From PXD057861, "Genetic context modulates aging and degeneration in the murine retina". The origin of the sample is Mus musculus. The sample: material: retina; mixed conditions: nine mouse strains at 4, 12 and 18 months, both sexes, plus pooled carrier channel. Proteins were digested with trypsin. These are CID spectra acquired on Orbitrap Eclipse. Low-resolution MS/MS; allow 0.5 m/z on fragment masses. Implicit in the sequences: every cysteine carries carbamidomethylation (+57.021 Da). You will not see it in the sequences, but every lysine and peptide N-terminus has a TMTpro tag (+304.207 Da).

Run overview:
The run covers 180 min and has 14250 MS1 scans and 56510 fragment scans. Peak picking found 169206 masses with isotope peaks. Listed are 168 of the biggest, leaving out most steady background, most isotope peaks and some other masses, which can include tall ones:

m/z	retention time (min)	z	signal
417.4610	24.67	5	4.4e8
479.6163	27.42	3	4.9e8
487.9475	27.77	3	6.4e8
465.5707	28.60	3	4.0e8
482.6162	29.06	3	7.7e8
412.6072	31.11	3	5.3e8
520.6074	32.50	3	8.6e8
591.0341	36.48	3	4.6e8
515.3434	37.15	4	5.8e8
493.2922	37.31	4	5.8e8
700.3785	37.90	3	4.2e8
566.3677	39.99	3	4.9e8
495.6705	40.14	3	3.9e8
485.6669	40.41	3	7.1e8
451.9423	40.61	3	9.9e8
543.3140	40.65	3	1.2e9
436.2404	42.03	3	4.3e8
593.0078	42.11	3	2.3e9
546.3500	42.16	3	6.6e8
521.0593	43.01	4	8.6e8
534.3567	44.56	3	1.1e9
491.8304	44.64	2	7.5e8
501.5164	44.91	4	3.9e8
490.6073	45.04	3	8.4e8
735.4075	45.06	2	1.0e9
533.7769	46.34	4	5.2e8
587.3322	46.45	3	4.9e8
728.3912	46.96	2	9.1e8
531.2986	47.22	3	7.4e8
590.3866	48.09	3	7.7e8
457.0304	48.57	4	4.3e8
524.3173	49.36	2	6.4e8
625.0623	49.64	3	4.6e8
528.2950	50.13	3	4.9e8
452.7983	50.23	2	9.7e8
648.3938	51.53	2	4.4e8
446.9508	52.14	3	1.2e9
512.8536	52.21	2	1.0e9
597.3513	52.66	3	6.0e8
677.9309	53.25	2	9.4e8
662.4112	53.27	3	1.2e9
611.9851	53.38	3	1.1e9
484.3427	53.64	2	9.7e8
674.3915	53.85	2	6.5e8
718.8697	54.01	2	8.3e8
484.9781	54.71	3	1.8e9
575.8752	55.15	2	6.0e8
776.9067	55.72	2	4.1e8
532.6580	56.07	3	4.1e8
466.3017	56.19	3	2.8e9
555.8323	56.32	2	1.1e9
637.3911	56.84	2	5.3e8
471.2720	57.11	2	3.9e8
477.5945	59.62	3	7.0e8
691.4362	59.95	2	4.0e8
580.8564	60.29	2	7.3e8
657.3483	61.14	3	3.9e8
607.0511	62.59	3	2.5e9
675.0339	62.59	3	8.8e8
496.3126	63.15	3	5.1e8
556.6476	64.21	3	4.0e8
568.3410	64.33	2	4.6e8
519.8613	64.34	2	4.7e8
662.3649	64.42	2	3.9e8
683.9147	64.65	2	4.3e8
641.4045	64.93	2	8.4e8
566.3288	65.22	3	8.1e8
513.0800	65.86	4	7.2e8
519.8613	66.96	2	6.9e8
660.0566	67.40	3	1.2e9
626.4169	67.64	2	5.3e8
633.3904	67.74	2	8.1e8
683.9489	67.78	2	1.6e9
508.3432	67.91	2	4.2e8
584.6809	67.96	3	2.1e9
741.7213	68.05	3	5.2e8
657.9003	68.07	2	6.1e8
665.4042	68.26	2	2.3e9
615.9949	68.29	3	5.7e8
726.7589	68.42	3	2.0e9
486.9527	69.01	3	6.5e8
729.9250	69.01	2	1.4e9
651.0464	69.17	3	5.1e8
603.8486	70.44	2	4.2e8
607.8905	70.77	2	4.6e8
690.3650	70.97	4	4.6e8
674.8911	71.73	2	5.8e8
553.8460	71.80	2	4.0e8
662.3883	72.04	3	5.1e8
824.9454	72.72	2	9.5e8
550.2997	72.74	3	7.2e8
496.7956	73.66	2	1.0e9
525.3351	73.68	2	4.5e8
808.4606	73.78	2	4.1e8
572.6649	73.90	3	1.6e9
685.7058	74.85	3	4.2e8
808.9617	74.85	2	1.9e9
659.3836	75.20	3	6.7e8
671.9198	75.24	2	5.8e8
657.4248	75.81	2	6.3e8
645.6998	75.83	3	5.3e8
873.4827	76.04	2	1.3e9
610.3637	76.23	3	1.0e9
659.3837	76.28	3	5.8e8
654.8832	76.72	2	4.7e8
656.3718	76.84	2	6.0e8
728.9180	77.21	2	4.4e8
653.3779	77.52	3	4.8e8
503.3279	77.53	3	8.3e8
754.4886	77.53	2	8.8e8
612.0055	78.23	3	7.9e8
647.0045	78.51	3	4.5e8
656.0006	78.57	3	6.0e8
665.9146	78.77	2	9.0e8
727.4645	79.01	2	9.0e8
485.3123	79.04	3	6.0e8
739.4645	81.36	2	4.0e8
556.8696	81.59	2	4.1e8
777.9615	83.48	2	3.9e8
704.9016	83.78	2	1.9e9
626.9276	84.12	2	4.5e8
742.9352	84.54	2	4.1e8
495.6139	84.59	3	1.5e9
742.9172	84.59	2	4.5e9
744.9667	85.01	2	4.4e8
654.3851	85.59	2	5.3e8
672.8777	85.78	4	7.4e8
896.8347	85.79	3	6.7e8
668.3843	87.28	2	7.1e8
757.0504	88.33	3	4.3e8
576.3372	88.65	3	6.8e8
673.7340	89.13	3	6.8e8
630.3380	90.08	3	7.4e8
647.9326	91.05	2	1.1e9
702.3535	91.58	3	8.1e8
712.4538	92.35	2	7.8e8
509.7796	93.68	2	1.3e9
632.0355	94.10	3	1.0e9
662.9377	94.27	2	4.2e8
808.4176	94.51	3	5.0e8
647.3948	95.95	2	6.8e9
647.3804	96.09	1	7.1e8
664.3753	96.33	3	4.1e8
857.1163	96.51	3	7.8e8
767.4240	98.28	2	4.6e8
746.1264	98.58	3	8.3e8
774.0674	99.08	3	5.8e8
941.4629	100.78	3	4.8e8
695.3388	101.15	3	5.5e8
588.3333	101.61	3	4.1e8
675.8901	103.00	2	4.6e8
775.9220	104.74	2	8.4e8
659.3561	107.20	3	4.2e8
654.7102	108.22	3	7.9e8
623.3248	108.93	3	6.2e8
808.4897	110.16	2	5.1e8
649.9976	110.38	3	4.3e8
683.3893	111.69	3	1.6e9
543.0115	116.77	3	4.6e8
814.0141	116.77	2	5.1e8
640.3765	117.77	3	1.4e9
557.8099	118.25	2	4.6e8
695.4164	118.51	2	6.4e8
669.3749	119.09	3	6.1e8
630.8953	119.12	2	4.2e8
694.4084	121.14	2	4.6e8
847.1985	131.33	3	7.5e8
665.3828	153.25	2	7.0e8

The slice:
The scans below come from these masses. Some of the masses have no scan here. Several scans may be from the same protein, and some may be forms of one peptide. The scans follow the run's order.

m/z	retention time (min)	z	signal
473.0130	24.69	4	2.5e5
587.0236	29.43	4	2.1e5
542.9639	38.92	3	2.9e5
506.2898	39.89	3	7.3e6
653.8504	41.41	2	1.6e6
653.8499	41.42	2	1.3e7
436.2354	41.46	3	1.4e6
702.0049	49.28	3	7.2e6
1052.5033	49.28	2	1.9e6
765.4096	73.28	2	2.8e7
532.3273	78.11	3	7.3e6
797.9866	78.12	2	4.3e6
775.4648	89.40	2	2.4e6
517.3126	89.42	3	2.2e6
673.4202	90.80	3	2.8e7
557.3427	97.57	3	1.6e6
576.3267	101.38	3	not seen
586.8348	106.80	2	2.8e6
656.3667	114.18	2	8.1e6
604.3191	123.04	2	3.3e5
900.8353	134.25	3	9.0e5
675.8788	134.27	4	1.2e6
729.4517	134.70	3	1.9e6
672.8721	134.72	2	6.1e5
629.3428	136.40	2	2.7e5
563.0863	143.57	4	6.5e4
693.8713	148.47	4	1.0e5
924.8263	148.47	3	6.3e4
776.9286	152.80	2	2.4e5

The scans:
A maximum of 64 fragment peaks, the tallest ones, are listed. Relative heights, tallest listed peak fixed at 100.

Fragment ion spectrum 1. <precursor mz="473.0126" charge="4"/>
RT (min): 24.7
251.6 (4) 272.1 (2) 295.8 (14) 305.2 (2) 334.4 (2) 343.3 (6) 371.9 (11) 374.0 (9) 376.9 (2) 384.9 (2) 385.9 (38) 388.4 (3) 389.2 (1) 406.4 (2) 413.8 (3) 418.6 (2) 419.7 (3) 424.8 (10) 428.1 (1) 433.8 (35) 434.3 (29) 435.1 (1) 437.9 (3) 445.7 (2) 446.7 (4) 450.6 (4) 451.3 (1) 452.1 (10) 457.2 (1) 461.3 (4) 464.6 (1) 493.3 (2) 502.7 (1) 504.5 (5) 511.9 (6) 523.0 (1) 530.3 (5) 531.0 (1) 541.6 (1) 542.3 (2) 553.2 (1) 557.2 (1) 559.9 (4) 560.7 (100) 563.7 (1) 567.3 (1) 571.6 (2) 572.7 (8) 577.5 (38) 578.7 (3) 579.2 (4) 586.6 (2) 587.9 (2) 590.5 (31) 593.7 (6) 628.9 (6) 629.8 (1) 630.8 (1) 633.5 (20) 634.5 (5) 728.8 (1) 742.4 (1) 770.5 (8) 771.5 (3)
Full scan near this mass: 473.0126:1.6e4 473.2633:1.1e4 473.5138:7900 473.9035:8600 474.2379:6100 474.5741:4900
Candidates, best first:
* QAEHPKPSACR: secure, 99%
Ions assigned: 295.8: y5^2+, 385.9: b4^2+, 388.4: y3-H2O, 389.2: y3-H2O M+1, 434.3: b5^2+ or b6^3+, 493.3: y4, 504.5: b2, 511.9: y6^2+, 560.7: y7^2+, 590.5: y5, 628.9: y8^2+, 633.5: b3, 634.5: b3 M+1, 770.5: b4, 771.5: b4 M+1

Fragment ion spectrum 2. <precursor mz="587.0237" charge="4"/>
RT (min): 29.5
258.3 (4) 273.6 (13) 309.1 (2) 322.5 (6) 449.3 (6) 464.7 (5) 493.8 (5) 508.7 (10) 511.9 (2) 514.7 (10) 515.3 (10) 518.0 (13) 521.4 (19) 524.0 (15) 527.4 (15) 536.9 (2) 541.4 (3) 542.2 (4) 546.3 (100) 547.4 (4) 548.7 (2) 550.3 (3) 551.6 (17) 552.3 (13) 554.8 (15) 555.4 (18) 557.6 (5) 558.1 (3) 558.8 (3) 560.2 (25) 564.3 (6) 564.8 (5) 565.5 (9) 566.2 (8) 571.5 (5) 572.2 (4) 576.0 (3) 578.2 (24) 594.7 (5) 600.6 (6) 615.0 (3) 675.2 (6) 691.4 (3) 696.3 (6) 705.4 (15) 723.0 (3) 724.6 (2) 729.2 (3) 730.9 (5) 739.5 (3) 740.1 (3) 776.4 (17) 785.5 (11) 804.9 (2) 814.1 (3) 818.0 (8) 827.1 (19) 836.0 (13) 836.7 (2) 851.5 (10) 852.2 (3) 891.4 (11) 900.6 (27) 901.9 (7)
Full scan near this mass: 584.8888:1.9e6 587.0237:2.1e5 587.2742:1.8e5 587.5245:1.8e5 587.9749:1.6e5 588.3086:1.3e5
Candidates, best first:
* THTGERPYYCTEPGCGR: secure, 99%
Ions assigned: 273.6: y5^2+, 449.3: y4, 515.3: a2, 546.3: y5, 547.4: y5 M+1, 550.3: y9^2+, 675.2: y6, 705.4: b9^2+ or b15^3+, 776.4: y7, 785.5: b10^2+, 827.1: b11-H2O^2+, 836.0: b11^2+, 851.5: y14^2+, 891.4: b12-H2O^2+, 900.6: b12^2+, 901.9: y15^2+

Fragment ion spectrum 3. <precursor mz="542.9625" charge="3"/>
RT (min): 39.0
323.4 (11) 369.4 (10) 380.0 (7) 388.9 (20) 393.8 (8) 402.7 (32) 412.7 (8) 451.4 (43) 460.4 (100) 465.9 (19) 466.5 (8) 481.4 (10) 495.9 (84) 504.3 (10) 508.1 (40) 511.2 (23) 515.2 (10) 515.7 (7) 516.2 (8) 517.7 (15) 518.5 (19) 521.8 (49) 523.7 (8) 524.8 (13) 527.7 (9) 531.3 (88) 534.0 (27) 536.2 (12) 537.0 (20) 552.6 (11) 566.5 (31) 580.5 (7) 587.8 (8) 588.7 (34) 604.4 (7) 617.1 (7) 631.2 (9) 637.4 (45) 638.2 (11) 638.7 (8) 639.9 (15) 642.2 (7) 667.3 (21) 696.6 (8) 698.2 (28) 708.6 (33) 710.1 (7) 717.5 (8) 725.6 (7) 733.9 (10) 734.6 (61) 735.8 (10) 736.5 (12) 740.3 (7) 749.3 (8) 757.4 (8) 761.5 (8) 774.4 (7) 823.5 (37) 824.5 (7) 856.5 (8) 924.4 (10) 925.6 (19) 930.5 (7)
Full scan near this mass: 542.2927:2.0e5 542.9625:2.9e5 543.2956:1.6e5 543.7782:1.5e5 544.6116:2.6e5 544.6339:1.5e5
Candidates, best first:
* FQSHDAADK: secure, 99%
Ions assigned: 402.7: b4^2+, 451.4: y1, 460.4: b5^2+, 495.9: b6^2+, 524.8: y7^2+, 531.3: b7^2+, 566.5: y2, 588.7: y8^2+ or b8^2+, 637.4: y3, 638.2: y3 M+1, 667.3: b3, 708.6: y4, 823.5: y5, 824.5: y5 M+1

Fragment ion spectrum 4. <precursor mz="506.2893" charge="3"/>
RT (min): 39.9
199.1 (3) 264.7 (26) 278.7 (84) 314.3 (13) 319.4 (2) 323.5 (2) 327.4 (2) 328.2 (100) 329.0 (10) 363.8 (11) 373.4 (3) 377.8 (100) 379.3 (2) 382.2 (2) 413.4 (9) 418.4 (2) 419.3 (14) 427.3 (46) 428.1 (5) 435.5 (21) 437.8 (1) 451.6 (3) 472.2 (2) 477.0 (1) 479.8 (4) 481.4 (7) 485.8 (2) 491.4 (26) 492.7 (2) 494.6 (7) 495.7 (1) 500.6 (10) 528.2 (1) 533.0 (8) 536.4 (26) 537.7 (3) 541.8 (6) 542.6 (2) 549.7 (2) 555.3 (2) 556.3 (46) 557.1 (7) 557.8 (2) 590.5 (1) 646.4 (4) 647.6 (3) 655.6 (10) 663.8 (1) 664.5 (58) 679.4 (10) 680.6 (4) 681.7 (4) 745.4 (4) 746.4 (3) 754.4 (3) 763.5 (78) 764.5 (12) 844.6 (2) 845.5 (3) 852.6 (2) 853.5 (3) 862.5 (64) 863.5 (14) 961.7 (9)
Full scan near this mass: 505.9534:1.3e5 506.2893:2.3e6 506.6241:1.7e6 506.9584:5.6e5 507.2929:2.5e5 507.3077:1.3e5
Candidates, best first:
* GGHVVVQTPYR: secure, 99%
Ions assigned: 278.7: b3^2+, 328.2: b4^2+, 373.4: y6-H2O^2+, 377.8: b5^2+, 382.2: y6^2+, 419.3: b2, 427.3: b6^2+, 435.5: y3, 481.4: y8^2+, 491.4: b7^2+, 500.6: precursor-H2O^3+, 533.0: b8-H2O^2+, 536.4: y4, 556.3: b3, 646.4: y5-H2O, 655.6: b4, 664.5: y5, 754.4: b5, 763.5: y6, 764.5: y6 M+1, 844.6: y7-H2O, 845.5: y7-NH3, 853.5: b6, 862.5: y7, 863.5: y7 M+1, 961.7: y8

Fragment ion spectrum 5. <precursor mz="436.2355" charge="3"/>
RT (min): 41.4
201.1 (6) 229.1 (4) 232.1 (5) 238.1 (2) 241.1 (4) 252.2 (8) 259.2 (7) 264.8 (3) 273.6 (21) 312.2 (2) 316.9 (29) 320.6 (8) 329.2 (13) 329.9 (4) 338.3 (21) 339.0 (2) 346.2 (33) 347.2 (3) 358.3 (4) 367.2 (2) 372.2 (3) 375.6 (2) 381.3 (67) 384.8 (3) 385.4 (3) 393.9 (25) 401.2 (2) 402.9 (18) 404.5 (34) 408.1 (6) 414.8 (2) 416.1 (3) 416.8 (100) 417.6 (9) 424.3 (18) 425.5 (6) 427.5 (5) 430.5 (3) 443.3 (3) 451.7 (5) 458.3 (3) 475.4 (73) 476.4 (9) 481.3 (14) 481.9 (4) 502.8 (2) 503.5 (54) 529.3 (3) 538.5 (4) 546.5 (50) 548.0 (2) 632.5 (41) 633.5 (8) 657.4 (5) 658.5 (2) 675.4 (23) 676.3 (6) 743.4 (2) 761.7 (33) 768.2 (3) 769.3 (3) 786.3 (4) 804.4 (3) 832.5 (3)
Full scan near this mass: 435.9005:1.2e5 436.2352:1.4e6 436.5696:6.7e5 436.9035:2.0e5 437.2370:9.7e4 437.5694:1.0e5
Candidates, best first:
* VVEEAENGR: secure, 99%
Ions assigned: 273.6: y5^2+, 316.9: b3^2+, 329.2: y3-NH3 or y6-H2O^2+, 338.3: y6^2+, 346.2: y3, 381.3: b4^2+, 393.9: y7-H2O^2+, 402.9: y7^2+, 404.5: b1, 416.8: b5^2+, 475.4: y4, 476.4: y4 M+1, 481.3: b6^2+, 503.5: b2, 546.5: y5, 632.5: b3, 633.5: b3 M+1, 675.4: y6, 676.3: y6 M+1, 761.7: b4, 804.4: y7, 832.5: b5

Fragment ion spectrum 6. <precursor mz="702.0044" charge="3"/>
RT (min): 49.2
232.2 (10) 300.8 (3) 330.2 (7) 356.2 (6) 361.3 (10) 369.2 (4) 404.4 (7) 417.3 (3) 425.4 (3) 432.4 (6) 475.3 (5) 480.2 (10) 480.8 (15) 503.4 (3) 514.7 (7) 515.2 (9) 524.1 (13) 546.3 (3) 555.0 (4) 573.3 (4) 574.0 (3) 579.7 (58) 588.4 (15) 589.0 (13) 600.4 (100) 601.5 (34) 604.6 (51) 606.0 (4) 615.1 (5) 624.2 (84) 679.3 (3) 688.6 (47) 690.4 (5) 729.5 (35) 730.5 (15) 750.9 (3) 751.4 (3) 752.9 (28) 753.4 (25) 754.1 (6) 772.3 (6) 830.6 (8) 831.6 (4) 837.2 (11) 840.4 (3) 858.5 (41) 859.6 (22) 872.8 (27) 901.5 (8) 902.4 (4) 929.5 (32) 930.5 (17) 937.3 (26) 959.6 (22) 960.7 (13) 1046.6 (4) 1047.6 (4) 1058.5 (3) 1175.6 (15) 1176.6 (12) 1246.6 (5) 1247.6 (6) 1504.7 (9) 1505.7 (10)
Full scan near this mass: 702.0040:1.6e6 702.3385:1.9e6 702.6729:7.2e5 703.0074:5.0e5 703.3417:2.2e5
Candidates, best first:
* VAEPEESEAEEPAAEGR: secure, 99%
Ions assigned: 232.2: y2, 300.8: y6^2+, 361.3: y3, 404.4: b1, 432.4: y4, 475.3: b2, 503.4: y5, 524.1: b7^2+, 573.3: y11^2+, 579.7: b8-H2O^2+, 588.4: b8^2+, 600.4: y6, 601.5: y6 M+1, 604.6: b3, 615.1: b9-H2O^2+, 624.2: b9^2+, 688.6: b10^2+, 729.5: y7, 730.5: y7 M+1, 750.9: y14^2+, 752.9: b11^2+, 830.6: b5, 831.6: b5 M+1, 837.2: b13^2+, 858.5: y8, 859.6: y8 M+1, 872.8: b14^2+, 929.5: y9, 930.5: y9 M+1, 937.3: b15^2+, 959.6: b6, 960.7: b6 M+1, 1046.6: b7, 1047.6: b7 M+1, 1058.5: y10, 1175.6: b8, 1176.6: b8 M+1, 1246.6: b9, 1504.7: b11, 1505.7: b11 M+1

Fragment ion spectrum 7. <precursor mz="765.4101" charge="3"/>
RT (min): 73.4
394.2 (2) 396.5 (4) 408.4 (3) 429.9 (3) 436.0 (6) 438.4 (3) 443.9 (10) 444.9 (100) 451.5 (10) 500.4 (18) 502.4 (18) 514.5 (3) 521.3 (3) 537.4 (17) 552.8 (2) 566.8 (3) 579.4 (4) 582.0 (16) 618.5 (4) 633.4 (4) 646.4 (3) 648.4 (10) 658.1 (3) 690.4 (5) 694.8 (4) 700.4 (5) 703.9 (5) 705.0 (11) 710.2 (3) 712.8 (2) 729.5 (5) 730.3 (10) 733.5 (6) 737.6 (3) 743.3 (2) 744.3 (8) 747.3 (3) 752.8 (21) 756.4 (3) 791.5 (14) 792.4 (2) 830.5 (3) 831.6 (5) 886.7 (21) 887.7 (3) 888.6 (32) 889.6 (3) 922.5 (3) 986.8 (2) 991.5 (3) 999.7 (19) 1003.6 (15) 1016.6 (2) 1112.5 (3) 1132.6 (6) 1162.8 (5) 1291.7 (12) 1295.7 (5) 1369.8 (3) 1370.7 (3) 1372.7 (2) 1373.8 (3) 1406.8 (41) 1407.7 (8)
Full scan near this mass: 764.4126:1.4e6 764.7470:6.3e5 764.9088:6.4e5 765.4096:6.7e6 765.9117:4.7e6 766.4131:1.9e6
Candidates, best first:
* AAGEGPVLYEDPPDQK: secure, 99%
Ions assigned: 443.9: b7^2+, 444.9: y5^2+, 451.5: y1, 500.4: b8^2+, 502.4: y6^2+, 566.8: y7^2+, 579.4: y2, 582.0: b9^2+, 633.4: b4, 646.4: b10^2+, 648.4: y8^2+, 690.4: b5, 703.9: b11^2+, 705.0: y9^2+, 752.8: b12^2+, 791.5: y4, 792.4: y4 M+1, 831.6: y12^2+, 886.7: b7, 887.7: b7 M+1, 888.6: y5, 889.6: y5 M+1, 922.5: b15^2+, 999.7: b8, 1003.6: y6, 1132.6: y7, 1162.8: b9, 1291.7: b10, 1295.7: y8, 1406.8: b11, 1407.7: b11 M+1

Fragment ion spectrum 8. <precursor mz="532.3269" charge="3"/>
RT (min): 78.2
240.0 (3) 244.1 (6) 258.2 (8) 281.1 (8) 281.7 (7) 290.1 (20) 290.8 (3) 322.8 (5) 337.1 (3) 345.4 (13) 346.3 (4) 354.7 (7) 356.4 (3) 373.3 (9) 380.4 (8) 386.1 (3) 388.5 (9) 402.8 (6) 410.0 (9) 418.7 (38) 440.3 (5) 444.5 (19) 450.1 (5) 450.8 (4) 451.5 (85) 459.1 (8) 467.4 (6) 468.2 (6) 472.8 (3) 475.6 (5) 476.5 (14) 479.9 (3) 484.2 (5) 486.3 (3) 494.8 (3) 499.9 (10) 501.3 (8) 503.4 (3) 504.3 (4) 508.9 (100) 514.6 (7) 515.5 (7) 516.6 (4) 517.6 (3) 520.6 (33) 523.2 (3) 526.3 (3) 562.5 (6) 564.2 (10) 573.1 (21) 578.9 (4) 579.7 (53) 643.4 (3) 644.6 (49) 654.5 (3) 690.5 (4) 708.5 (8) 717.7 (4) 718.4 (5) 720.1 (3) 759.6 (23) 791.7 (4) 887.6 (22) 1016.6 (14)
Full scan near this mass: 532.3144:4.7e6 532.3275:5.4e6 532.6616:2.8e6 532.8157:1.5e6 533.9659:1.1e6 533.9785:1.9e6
Candidates, best first:
* LLLDQEQK: secure, 99%
Ions assigned: 380.4: b4^2+, 410.0: y4-H2O^2+, 418.7: y4^2+ or b1, 444.5: b5^2+, 451.5: y1, 476.5: y5^2+, 499.9: b6-H2O^2+, 503.4: a2, 508.9: b6^2+, 562.5: y2-NH3, 564.2: b7-H2O^2+, 573.1: b7^2+, 579.7: y2, 644.6: b3, 690.5: y3-H2O, 708.5: y3, 759.6: b4, 887.6: b5, 1016.6: b6

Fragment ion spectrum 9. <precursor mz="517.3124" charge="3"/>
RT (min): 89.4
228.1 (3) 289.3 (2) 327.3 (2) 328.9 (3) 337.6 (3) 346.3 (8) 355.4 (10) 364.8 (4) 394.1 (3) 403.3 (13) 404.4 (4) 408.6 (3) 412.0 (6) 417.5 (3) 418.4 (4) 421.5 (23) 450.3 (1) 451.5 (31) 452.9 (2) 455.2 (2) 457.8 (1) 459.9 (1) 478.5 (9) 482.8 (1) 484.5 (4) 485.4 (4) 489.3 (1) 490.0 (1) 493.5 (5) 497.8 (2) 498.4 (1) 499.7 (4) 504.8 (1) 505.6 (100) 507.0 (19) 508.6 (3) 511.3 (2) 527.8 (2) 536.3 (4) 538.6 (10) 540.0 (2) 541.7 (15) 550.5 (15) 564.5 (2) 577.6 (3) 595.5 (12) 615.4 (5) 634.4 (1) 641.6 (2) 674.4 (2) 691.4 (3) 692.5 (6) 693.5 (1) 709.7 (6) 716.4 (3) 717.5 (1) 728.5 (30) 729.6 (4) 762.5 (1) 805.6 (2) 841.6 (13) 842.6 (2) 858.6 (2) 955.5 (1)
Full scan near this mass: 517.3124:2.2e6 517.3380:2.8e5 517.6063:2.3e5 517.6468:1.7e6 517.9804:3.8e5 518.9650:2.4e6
Candidates, best first:
* YFILNGSK: secure, 99%
Ions assigned: 346.3: y4-H2O^2+, 355.4: y4^2+, 412.0: y5^2+, 421.5: b4^2+, 451.5: y1, 478.5: b5^2+, 507.0: b6^2+, 538.6: y2, 541.7: b7-H2O^2+ or y7^2+, 550.5: b7^2+, 577.6: y3-H2O, 595.5: y3, 615.4: b2, 692.5: y4-NH3, 693.5: y4-NH3 M+1, 709.7: y4, 728.5: b3, 729.6: b3 M+1, 841.6: b4, 842.6: b4 M+1

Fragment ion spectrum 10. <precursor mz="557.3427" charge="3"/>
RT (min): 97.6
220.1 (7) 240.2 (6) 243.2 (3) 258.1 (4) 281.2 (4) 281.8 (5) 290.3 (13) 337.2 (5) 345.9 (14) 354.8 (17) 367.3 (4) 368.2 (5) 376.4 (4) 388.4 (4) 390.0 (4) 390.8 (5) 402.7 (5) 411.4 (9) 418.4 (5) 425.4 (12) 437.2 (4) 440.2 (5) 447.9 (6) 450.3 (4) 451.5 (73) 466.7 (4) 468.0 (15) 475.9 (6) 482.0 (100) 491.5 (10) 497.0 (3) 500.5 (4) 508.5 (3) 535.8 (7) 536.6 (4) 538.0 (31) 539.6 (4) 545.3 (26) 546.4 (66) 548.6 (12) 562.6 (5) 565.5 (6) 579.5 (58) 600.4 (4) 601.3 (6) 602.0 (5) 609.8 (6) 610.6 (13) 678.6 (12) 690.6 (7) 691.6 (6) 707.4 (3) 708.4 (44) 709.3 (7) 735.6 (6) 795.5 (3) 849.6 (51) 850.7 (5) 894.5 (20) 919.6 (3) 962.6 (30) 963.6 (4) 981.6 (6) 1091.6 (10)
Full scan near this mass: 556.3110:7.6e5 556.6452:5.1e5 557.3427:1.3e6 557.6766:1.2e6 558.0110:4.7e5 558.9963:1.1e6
Candidates, best first:
* LFLGNIEQK: secure, 99%
Ions assigned: 290.3: y2^2+, 354.8: y3^2+, 411.4: y4^2+, 418.4: b1, 425.4: b5^2+, 451.5: y1, 468.0: y5^2+, 482.0: b6^2+, 497.0: y6^2+, 546.4: b7^2+, 565.5: b2, 579.5: y2, 610.6: b8^2+, 678.6: b3, 708.4: y3, 709.3: y3 M+1, 735.6: b4, 849.6: b5, 850.7: b5 M+1, 962.6: b6, 963.6: b6 M+1, 1091.6: b7

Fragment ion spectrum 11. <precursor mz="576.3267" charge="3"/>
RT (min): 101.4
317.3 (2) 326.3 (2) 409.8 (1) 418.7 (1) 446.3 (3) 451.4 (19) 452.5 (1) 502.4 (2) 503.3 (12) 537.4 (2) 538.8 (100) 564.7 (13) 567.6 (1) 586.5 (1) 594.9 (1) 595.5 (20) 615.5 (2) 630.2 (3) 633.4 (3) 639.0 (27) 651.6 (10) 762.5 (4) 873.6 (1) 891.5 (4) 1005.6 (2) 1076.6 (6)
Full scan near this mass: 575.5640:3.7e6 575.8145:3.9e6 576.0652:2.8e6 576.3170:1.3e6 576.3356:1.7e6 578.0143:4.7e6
Candidates, best first:
* FYFENALSK: secure, 99%
Ions assigned: 446.3: b4^2+, 451.4: y1, 503.3: b5^2+, 538.8: b6^2+, 595.5: b7^2+, 615.5: b2, 633.4: y3-H2O, 651.6: y3, 762.5: b3, 891.5: b4, 1005.6: b5, 1076.6: b6

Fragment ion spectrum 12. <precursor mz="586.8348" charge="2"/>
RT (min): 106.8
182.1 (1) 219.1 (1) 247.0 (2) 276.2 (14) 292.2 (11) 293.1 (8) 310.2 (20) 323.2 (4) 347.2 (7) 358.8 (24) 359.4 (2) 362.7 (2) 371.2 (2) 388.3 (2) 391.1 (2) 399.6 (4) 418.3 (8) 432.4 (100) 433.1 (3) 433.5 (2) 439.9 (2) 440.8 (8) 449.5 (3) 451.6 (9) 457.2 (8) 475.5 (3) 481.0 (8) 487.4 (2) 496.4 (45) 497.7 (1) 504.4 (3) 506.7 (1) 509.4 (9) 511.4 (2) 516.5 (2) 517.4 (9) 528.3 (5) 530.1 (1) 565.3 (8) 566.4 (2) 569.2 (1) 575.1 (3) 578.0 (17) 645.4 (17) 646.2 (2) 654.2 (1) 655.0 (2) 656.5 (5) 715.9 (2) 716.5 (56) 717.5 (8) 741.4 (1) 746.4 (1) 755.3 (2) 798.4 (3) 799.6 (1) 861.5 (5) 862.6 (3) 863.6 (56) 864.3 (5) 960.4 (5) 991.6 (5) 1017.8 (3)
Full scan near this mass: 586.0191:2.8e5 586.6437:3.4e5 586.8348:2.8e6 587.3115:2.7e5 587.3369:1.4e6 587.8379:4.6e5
Candidates, best first:
* LVQAFQY: secure, 99%
Ions assigned: 182.1: y1, 292.2: y2-H2O, 310.2: y2, 418.3: b1, 457.2: y3, 517.4: b2, 528.3: y4, 578.0: precursor-H2O^2+, 645.4: b3, 646.2: b3 M+1, 716.5: b4, 717.5: b4 M+1, 863.6: b5, 991.6: b6

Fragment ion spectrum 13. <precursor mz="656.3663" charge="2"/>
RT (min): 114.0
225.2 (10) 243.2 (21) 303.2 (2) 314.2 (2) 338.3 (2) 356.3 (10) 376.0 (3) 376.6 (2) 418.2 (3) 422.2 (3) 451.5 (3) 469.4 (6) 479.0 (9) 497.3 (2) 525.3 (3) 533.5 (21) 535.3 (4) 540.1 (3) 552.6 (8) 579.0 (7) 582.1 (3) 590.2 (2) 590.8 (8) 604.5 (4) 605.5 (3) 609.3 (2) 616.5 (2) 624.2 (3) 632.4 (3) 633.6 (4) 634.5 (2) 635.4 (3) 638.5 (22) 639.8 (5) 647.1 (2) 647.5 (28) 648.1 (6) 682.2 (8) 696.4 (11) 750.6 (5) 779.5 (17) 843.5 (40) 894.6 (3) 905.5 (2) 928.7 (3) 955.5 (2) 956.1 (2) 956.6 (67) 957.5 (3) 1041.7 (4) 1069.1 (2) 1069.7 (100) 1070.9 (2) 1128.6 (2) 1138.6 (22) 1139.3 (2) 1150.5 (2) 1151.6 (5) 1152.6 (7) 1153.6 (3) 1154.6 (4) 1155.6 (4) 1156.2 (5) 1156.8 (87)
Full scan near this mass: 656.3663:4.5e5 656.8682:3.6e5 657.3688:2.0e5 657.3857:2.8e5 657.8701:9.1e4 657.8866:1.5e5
Candidates, best first:
* LDYFLLSH: secure, 99%
Ions assigned: 225.2: y2-H2O, 243.2: y2, 338.3: y3-H2O, 356.3: y3, 418.2: b1, 469.4: y4, 533.5: b2, 616.5: y5, 647.5: precursor-H2O^2+, 696.4: b3, 779.5: y6, 843.5: b4, 894.6: y7, 928.7: a5, 956.6: b5, 957.5: b5 M+1, 1041.7: a6, 1069.7: b6, 1138.6: b7-H2O, 1156.8: b7

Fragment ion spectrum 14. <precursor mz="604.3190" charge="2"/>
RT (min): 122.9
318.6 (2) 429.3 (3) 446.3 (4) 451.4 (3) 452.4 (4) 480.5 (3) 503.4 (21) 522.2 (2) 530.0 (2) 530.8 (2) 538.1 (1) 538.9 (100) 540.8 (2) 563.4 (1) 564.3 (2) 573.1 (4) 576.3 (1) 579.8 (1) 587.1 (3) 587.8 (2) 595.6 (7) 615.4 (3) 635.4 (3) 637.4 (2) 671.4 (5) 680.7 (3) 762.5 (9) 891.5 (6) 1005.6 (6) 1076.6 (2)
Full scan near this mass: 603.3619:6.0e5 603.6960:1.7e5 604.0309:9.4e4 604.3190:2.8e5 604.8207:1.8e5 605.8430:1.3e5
Against scan 11, the neutral mass is about 519.33 Da lighter. Shared peaks include scan 11's b2, b3, b4, b5 and b6.
Candidates, best first:
* FYFENAL: secure, 99%
Ions assigned: 429.3: y4-NH3, 446.3: y4, 452.4: b1, 576.3: y5-NH3, 615.4: b2, 762.5: b3, 891.5: b4, 1005.6: b5, 1076.6: b6

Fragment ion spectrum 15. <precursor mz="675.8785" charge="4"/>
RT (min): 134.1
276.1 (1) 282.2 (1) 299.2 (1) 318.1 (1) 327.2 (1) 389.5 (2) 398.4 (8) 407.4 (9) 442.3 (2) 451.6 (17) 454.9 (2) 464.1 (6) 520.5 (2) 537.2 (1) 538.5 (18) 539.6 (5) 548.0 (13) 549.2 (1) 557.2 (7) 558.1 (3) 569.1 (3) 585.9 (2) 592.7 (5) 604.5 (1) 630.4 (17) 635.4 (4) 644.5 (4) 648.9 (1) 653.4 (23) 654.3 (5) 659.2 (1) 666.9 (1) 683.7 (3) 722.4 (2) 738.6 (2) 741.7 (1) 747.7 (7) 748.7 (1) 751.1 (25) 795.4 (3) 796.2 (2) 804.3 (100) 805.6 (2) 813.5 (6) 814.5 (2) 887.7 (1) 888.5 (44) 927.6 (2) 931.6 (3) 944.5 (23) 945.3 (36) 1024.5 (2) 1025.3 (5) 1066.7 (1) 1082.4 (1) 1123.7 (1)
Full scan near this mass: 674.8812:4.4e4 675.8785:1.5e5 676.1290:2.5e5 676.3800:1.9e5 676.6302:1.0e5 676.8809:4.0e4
Candidates, best first:
* LDYFLLSHSLLPALCDSK: probable, 90%
Ions assigned: 407.4: y4^2+, 451.6: y1, 464.1: y5^2+, 538.5: y2, 539.6: y2 M+1, 548.0: y7^2+, 635.4: y3-H2O, 653.4: y3, 654.3: y3 M+1, 747.7: b10^2+, 804.3: b11^2+, 813.5: y4, 814.5: y4 M+1, 888.5: b13^2+, 944.5: b14^2+, 1024.5: b15^2+

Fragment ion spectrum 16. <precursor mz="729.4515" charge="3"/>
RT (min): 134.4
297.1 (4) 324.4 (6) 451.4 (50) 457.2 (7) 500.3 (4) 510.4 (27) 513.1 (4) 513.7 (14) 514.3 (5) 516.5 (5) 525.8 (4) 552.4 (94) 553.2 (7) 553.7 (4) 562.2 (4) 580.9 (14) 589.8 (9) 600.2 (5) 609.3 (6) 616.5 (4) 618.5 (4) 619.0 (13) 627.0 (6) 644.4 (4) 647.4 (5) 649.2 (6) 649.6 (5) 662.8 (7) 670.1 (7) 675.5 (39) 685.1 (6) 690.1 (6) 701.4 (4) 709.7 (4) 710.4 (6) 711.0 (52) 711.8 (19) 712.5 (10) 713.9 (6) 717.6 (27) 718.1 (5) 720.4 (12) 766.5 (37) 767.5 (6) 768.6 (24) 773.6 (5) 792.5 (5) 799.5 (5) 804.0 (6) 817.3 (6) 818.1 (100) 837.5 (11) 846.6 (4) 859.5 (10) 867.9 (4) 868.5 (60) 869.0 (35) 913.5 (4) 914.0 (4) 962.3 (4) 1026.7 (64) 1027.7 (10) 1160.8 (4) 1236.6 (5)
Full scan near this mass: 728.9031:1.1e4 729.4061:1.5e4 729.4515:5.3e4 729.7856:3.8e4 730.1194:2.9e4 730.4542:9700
Candidates, best first:
* GGLGPLNIPLLADVTK: secure, 99%
Ions assigned: 451.4: y1, 513.7: b8^2+, 552.4: y2, 553.2: y2 M+1, 580.9: y8^2+, 619.0: b10^2+, 675.5: b11^2+, 711.0: b12^2+, 766.5: y4, 767.5: y4 M+1, 768.6: b13^2+, 818.1: b14^2+, 837.5: y5, 859.5: b15-H2O^2+, 868.5: b15^2+, 913.5: b7, 1026.7: b8, 1027.7: b8 M+1, 1160.8: y8

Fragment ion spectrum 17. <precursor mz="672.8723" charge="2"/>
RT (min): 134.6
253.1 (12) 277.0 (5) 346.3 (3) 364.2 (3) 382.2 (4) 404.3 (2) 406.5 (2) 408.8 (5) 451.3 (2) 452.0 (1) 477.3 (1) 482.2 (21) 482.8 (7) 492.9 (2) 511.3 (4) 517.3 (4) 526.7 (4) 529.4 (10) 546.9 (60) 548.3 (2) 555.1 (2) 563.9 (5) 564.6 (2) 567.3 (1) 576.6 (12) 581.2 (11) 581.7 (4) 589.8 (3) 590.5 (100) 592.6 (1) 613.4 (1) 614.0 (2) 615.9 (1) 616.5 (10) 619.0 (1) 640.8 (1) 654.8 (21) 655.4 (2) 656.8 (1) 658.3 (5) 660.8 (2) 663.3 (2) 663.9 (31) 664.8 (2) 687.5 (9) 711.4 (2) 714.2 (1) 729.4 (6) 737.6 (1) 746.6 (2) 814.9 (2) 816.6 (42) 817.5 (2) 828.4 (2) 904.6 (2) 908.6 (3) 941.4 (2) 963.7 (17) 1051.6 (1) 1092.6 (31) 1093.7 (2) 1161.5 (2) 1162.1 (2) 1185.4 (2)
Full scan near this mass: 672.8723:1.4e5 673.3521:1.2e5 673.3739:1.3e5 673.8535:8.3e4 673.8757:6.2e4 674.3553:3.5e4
Candidates, best first:
* VIVAEFESF: secure, 99%
Ions assigned: 253.1: y2, 364.2: y3-H2O, 382.2: y3, 404.3: b1, 511.3: y4-H2O, 517.3: b2, 529.4: y4, 616.5: b3, 658.3: y5, 663.9: precursor-H2O^2+, 687.5: b4, 729.4: y6, 816.6: b5, 817.5: b5 M+1, 941.4: y8, 963.7: b6, 1092.6: b7, 1093.7: b7 M+1

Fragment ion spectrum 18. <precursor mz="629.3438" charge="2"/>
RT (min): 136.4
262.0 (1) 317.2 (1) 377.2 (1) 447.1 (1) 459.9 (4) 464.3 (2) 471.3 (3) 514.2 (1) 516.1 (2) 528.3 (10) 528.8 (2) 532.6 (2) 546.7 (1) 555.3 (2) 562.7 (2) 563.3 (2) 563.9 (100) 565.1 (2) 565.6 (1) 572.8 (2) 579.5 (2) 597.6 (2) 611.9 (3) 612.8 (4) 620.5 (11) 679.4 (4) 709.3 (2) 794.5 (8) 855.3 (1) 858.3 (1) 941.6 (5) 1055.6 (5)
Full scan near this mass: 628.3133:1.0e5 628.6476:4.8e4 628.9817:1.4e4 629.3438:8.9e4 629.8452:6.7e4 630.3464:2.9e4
Candidates, best first:
* NIFDFNAI: uncertain, 50%
* NIFDFNAL: uncertain, 50%
Leucine and isoleucine cannot be told apart here.
Ions assigned (best match): 532.6: b2, 620.5: precursor-H2O^2+, 679.4: b3, 794.5: b4, 941.6: b5, 1055.6: b6

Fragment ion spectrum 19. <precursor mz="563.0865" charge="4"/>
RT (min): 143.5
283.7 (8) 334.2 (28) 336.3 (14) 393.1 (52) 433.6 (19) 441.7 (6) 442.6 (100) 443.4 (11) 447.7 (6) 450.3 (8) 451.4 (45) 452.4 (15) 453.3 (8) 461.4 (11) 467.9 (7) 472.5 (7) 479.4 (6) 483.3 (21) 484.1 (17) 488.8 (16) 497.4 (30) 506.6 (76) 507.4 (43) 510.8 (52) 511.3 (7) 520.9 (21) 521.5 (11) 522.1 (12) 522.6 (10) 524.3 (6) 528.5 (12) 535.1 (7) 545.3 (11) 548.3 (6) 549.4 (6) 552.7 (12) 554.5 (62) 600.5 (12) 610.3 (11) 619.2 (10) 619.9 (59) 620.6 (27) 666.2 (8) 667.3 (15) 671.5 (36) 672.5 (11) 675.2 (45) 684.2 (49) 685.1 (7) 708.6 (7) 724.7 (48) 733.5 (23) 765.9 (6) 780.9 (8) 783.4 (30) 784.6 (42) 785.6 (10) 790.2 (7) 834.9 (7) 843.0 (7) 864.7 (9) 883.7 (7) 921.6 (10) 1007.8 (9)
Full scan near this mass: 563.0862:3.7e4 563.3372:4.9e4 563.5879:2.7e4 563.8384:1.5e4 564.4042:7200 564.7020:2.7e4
Candidates, best first:
* GLPVLVELLQSETDK: secure, 99%
Ions assigned: 334.2: a1 or y3^2+, 442.6: y5^2+ or b6^2+, 451.4: y1, 452.4: y1 M+1, 506.6: y6^2+ or b7^2+, 548.3: y2-H2O, 549.4: y2-NH3, 667.3: y3, 671.5: b4, 672.5: b4 M+1, 675.2: b10-H2O^2+ or y9-H2O^2+, 684.2: y9^2+ or b10^2+, 733.5: y10^2+, 784.6: b5, 785.6: b5 M+1, 790.2: y11^2+

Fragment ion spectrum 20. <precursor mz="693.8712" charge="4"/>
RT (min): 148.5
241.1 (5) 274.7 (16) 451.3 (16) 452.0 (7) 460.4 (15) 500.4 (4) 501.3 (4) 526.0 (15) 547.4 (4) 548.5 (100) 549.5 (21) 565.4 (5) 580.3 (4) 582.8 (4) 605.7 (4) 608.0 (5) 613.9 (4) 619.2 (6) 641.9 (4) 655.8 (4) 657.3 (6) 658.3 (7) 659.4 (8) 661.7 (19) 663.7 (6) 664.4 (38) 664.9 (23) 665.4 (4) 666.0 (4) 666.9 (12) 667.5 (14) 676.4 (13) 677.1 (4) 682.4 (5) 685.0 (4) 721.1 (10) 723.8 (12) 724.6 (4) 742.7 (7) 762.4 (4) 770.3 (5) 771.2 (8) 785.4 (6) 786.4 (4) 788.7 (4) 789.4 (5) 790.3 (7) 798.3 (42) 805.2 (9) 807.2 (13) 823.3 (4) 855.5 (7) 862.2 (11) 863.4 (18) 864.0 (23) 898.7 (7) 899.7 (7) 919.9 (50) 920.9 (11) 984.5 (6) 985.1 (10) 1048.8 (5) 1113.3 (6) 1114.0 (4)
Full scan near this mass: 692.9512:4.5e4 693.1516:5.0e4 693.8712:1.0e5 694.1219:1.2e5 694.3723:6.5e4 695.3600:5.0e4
Candidates, best first:
* DLQEEMNYITAIIEEQPK: secure, 99%
Ions assigned: 274.7: y2^2+, 451.3: y1, 460.4: b5^2+, 526.0: b6^2+, 548.5: y2, 549.5: y2 M+1, 659.4: y3-NH3, 664.4: b8^2+, 666.9: y9^2+, 676.4: y3, 721.1: b9^2+, 723.8: y10^2+, 771.2: b10^2+, 790.3: b4, 798.3: b11-H2O^2+, 805.2: y11^2+, 807.2: b11^2+, 862.2: y12^2+, 863.4: b12^2+, 919.9: b13^2+, 1113.3: b16^2+

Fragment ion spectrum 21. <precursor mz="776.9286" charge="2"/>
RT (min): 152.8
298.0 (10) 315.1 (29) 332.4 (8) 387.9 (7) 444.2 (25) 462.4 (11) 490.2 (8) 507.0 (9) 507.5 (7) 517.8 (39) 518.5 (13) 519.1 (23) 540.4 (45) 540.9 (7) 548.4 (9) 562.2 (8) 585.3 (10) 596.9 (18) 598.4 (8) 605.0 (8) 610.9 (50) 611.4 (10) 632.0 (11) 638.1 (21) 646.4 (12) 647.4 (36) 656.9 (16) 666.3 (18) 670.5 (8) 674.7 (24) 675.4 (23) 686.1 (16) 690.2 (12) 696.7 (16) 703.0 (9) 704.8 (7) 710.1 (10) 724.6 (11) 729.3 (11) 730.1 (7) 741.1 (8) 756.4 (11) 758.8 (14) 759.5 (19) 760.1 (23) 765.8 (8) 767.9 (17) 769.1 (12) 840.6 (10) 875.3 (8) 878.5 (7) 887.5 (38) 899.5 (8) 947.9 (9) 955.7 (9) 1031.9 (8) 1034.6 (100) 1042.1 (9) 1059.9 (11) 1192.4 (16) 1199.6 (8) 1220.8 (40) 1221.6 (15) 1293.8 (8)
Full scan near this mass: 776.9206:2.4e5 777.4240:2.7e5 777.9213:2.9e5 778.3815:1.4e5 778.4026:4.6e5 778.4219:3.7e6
Candidates, best first:
* TTPAVLFWQW: secure, 99%
Ions assigned: 315.1: y2-H2O, 490.2: b2-NH3, 519.1: y3, 647.4: a4, 666.3: y4, 675.4: b4, 756.4: b5-H2O, 767.9: precursor-H2O^2+, 878.5: y6, 887.5: b6, 1034.6: b7, 1220.8: b8

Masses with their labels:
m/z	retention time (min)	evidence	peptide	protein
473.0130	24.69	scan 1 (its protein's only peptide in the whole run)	QAEHPKPSACR	Cdkn1b (rests on one peptide)
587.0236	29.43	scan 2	THTGERPYYCTEPGCGR	Znf143
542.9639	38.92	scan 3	FQSHDAADK	Hnrnpa0
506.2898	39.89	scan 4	GGHVVVQTPYR	a variant or close relative of Slc17a7
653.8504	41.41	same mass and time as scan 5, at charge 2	VVEEAENGR	Ptma
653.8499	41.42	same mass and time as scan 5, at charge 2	VVEEAENGR	Ptma
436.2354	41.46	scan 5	VVEEAENGR	Ptma
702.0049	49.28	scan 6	VAEPEESEAEEPAAEGR	Mxra7
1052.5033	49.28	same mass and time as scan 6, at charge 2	VAEPEESEAEEPAAEGR	Mxra7
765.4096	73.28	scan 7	AAGEGPVLYEDPPDQK	Apex1
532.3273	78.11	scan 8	LLLDQEQK	Dnajc8
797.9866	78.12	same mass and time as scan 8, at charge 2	LLLDQEQK	Dnajc8
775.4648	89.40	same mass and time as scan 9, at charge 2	YFILNGSK	Acad9
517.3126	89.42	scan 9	YFILNGSK	Acad9
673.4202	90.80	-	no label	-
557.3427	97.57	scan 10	LFLGNIEQK	Acad9
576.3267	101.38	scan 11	FYFENALSK	Camk2d
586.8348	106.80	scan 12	LVQAFQY	Prdx2 (or a close relative)
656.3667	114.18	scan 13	LDYFLLSH	Apex1
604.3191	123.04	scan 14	FYFENAL	Camk2d
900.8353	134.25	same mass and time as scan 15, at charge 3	LDYFLLSHSLLPALCDSK	Apex1
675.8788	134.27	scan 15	LDYFLLSHSLLPALCDSK	Apex1
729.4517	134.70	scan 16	GGLGPLNIPLLADVTK	Prdx2
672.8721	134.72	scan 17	VIVAEFESF	Apex1
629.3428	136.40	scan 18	NIFDFNAI (I or L uncertain)	Pgm1 (or a close relative)
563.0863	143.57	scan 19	GLPVLVELLQSETDK	Arvcf
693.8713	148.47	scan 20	DLQEEMNYITAIIEEQPK	Fnta
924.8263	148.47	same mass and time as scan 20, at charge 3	DLQEEMNYITAIIEEQPK	Fnta
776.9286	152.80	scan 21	TTPAVLFWQW	Sfxn1

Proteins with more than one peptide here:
- Scans 7, 13, 15 and 17: 4 peptides of DNA repair nuclease/redox regulator APEX1 (Apex1, P28352). These scans cover residues 36-51, 156-164 and 281-298 of its 317 residues.
- Scans 9 and 10: 2 peptides of Complex I assembly factor ACAD9, mitochondrial (Acad9, Q8JZN5). These scans cover residues 47-55 and 208-215 of its 625 residues.
- Scans 11 and 14: 2 peptides of Calcium/calmodulin-dependent protein kinase type II subunit delta (Camk2d, Q6PHZ2). These scans cover residues 397-405 of its 499 residues.
- Scans 12 and 16: 2 peptides of Peroxiredoxin-2 (Prdx2, Q61171). These scans cover residues 94-109 and 158-164 of its 198 residues. 1 of the peptides could also come from a close relative.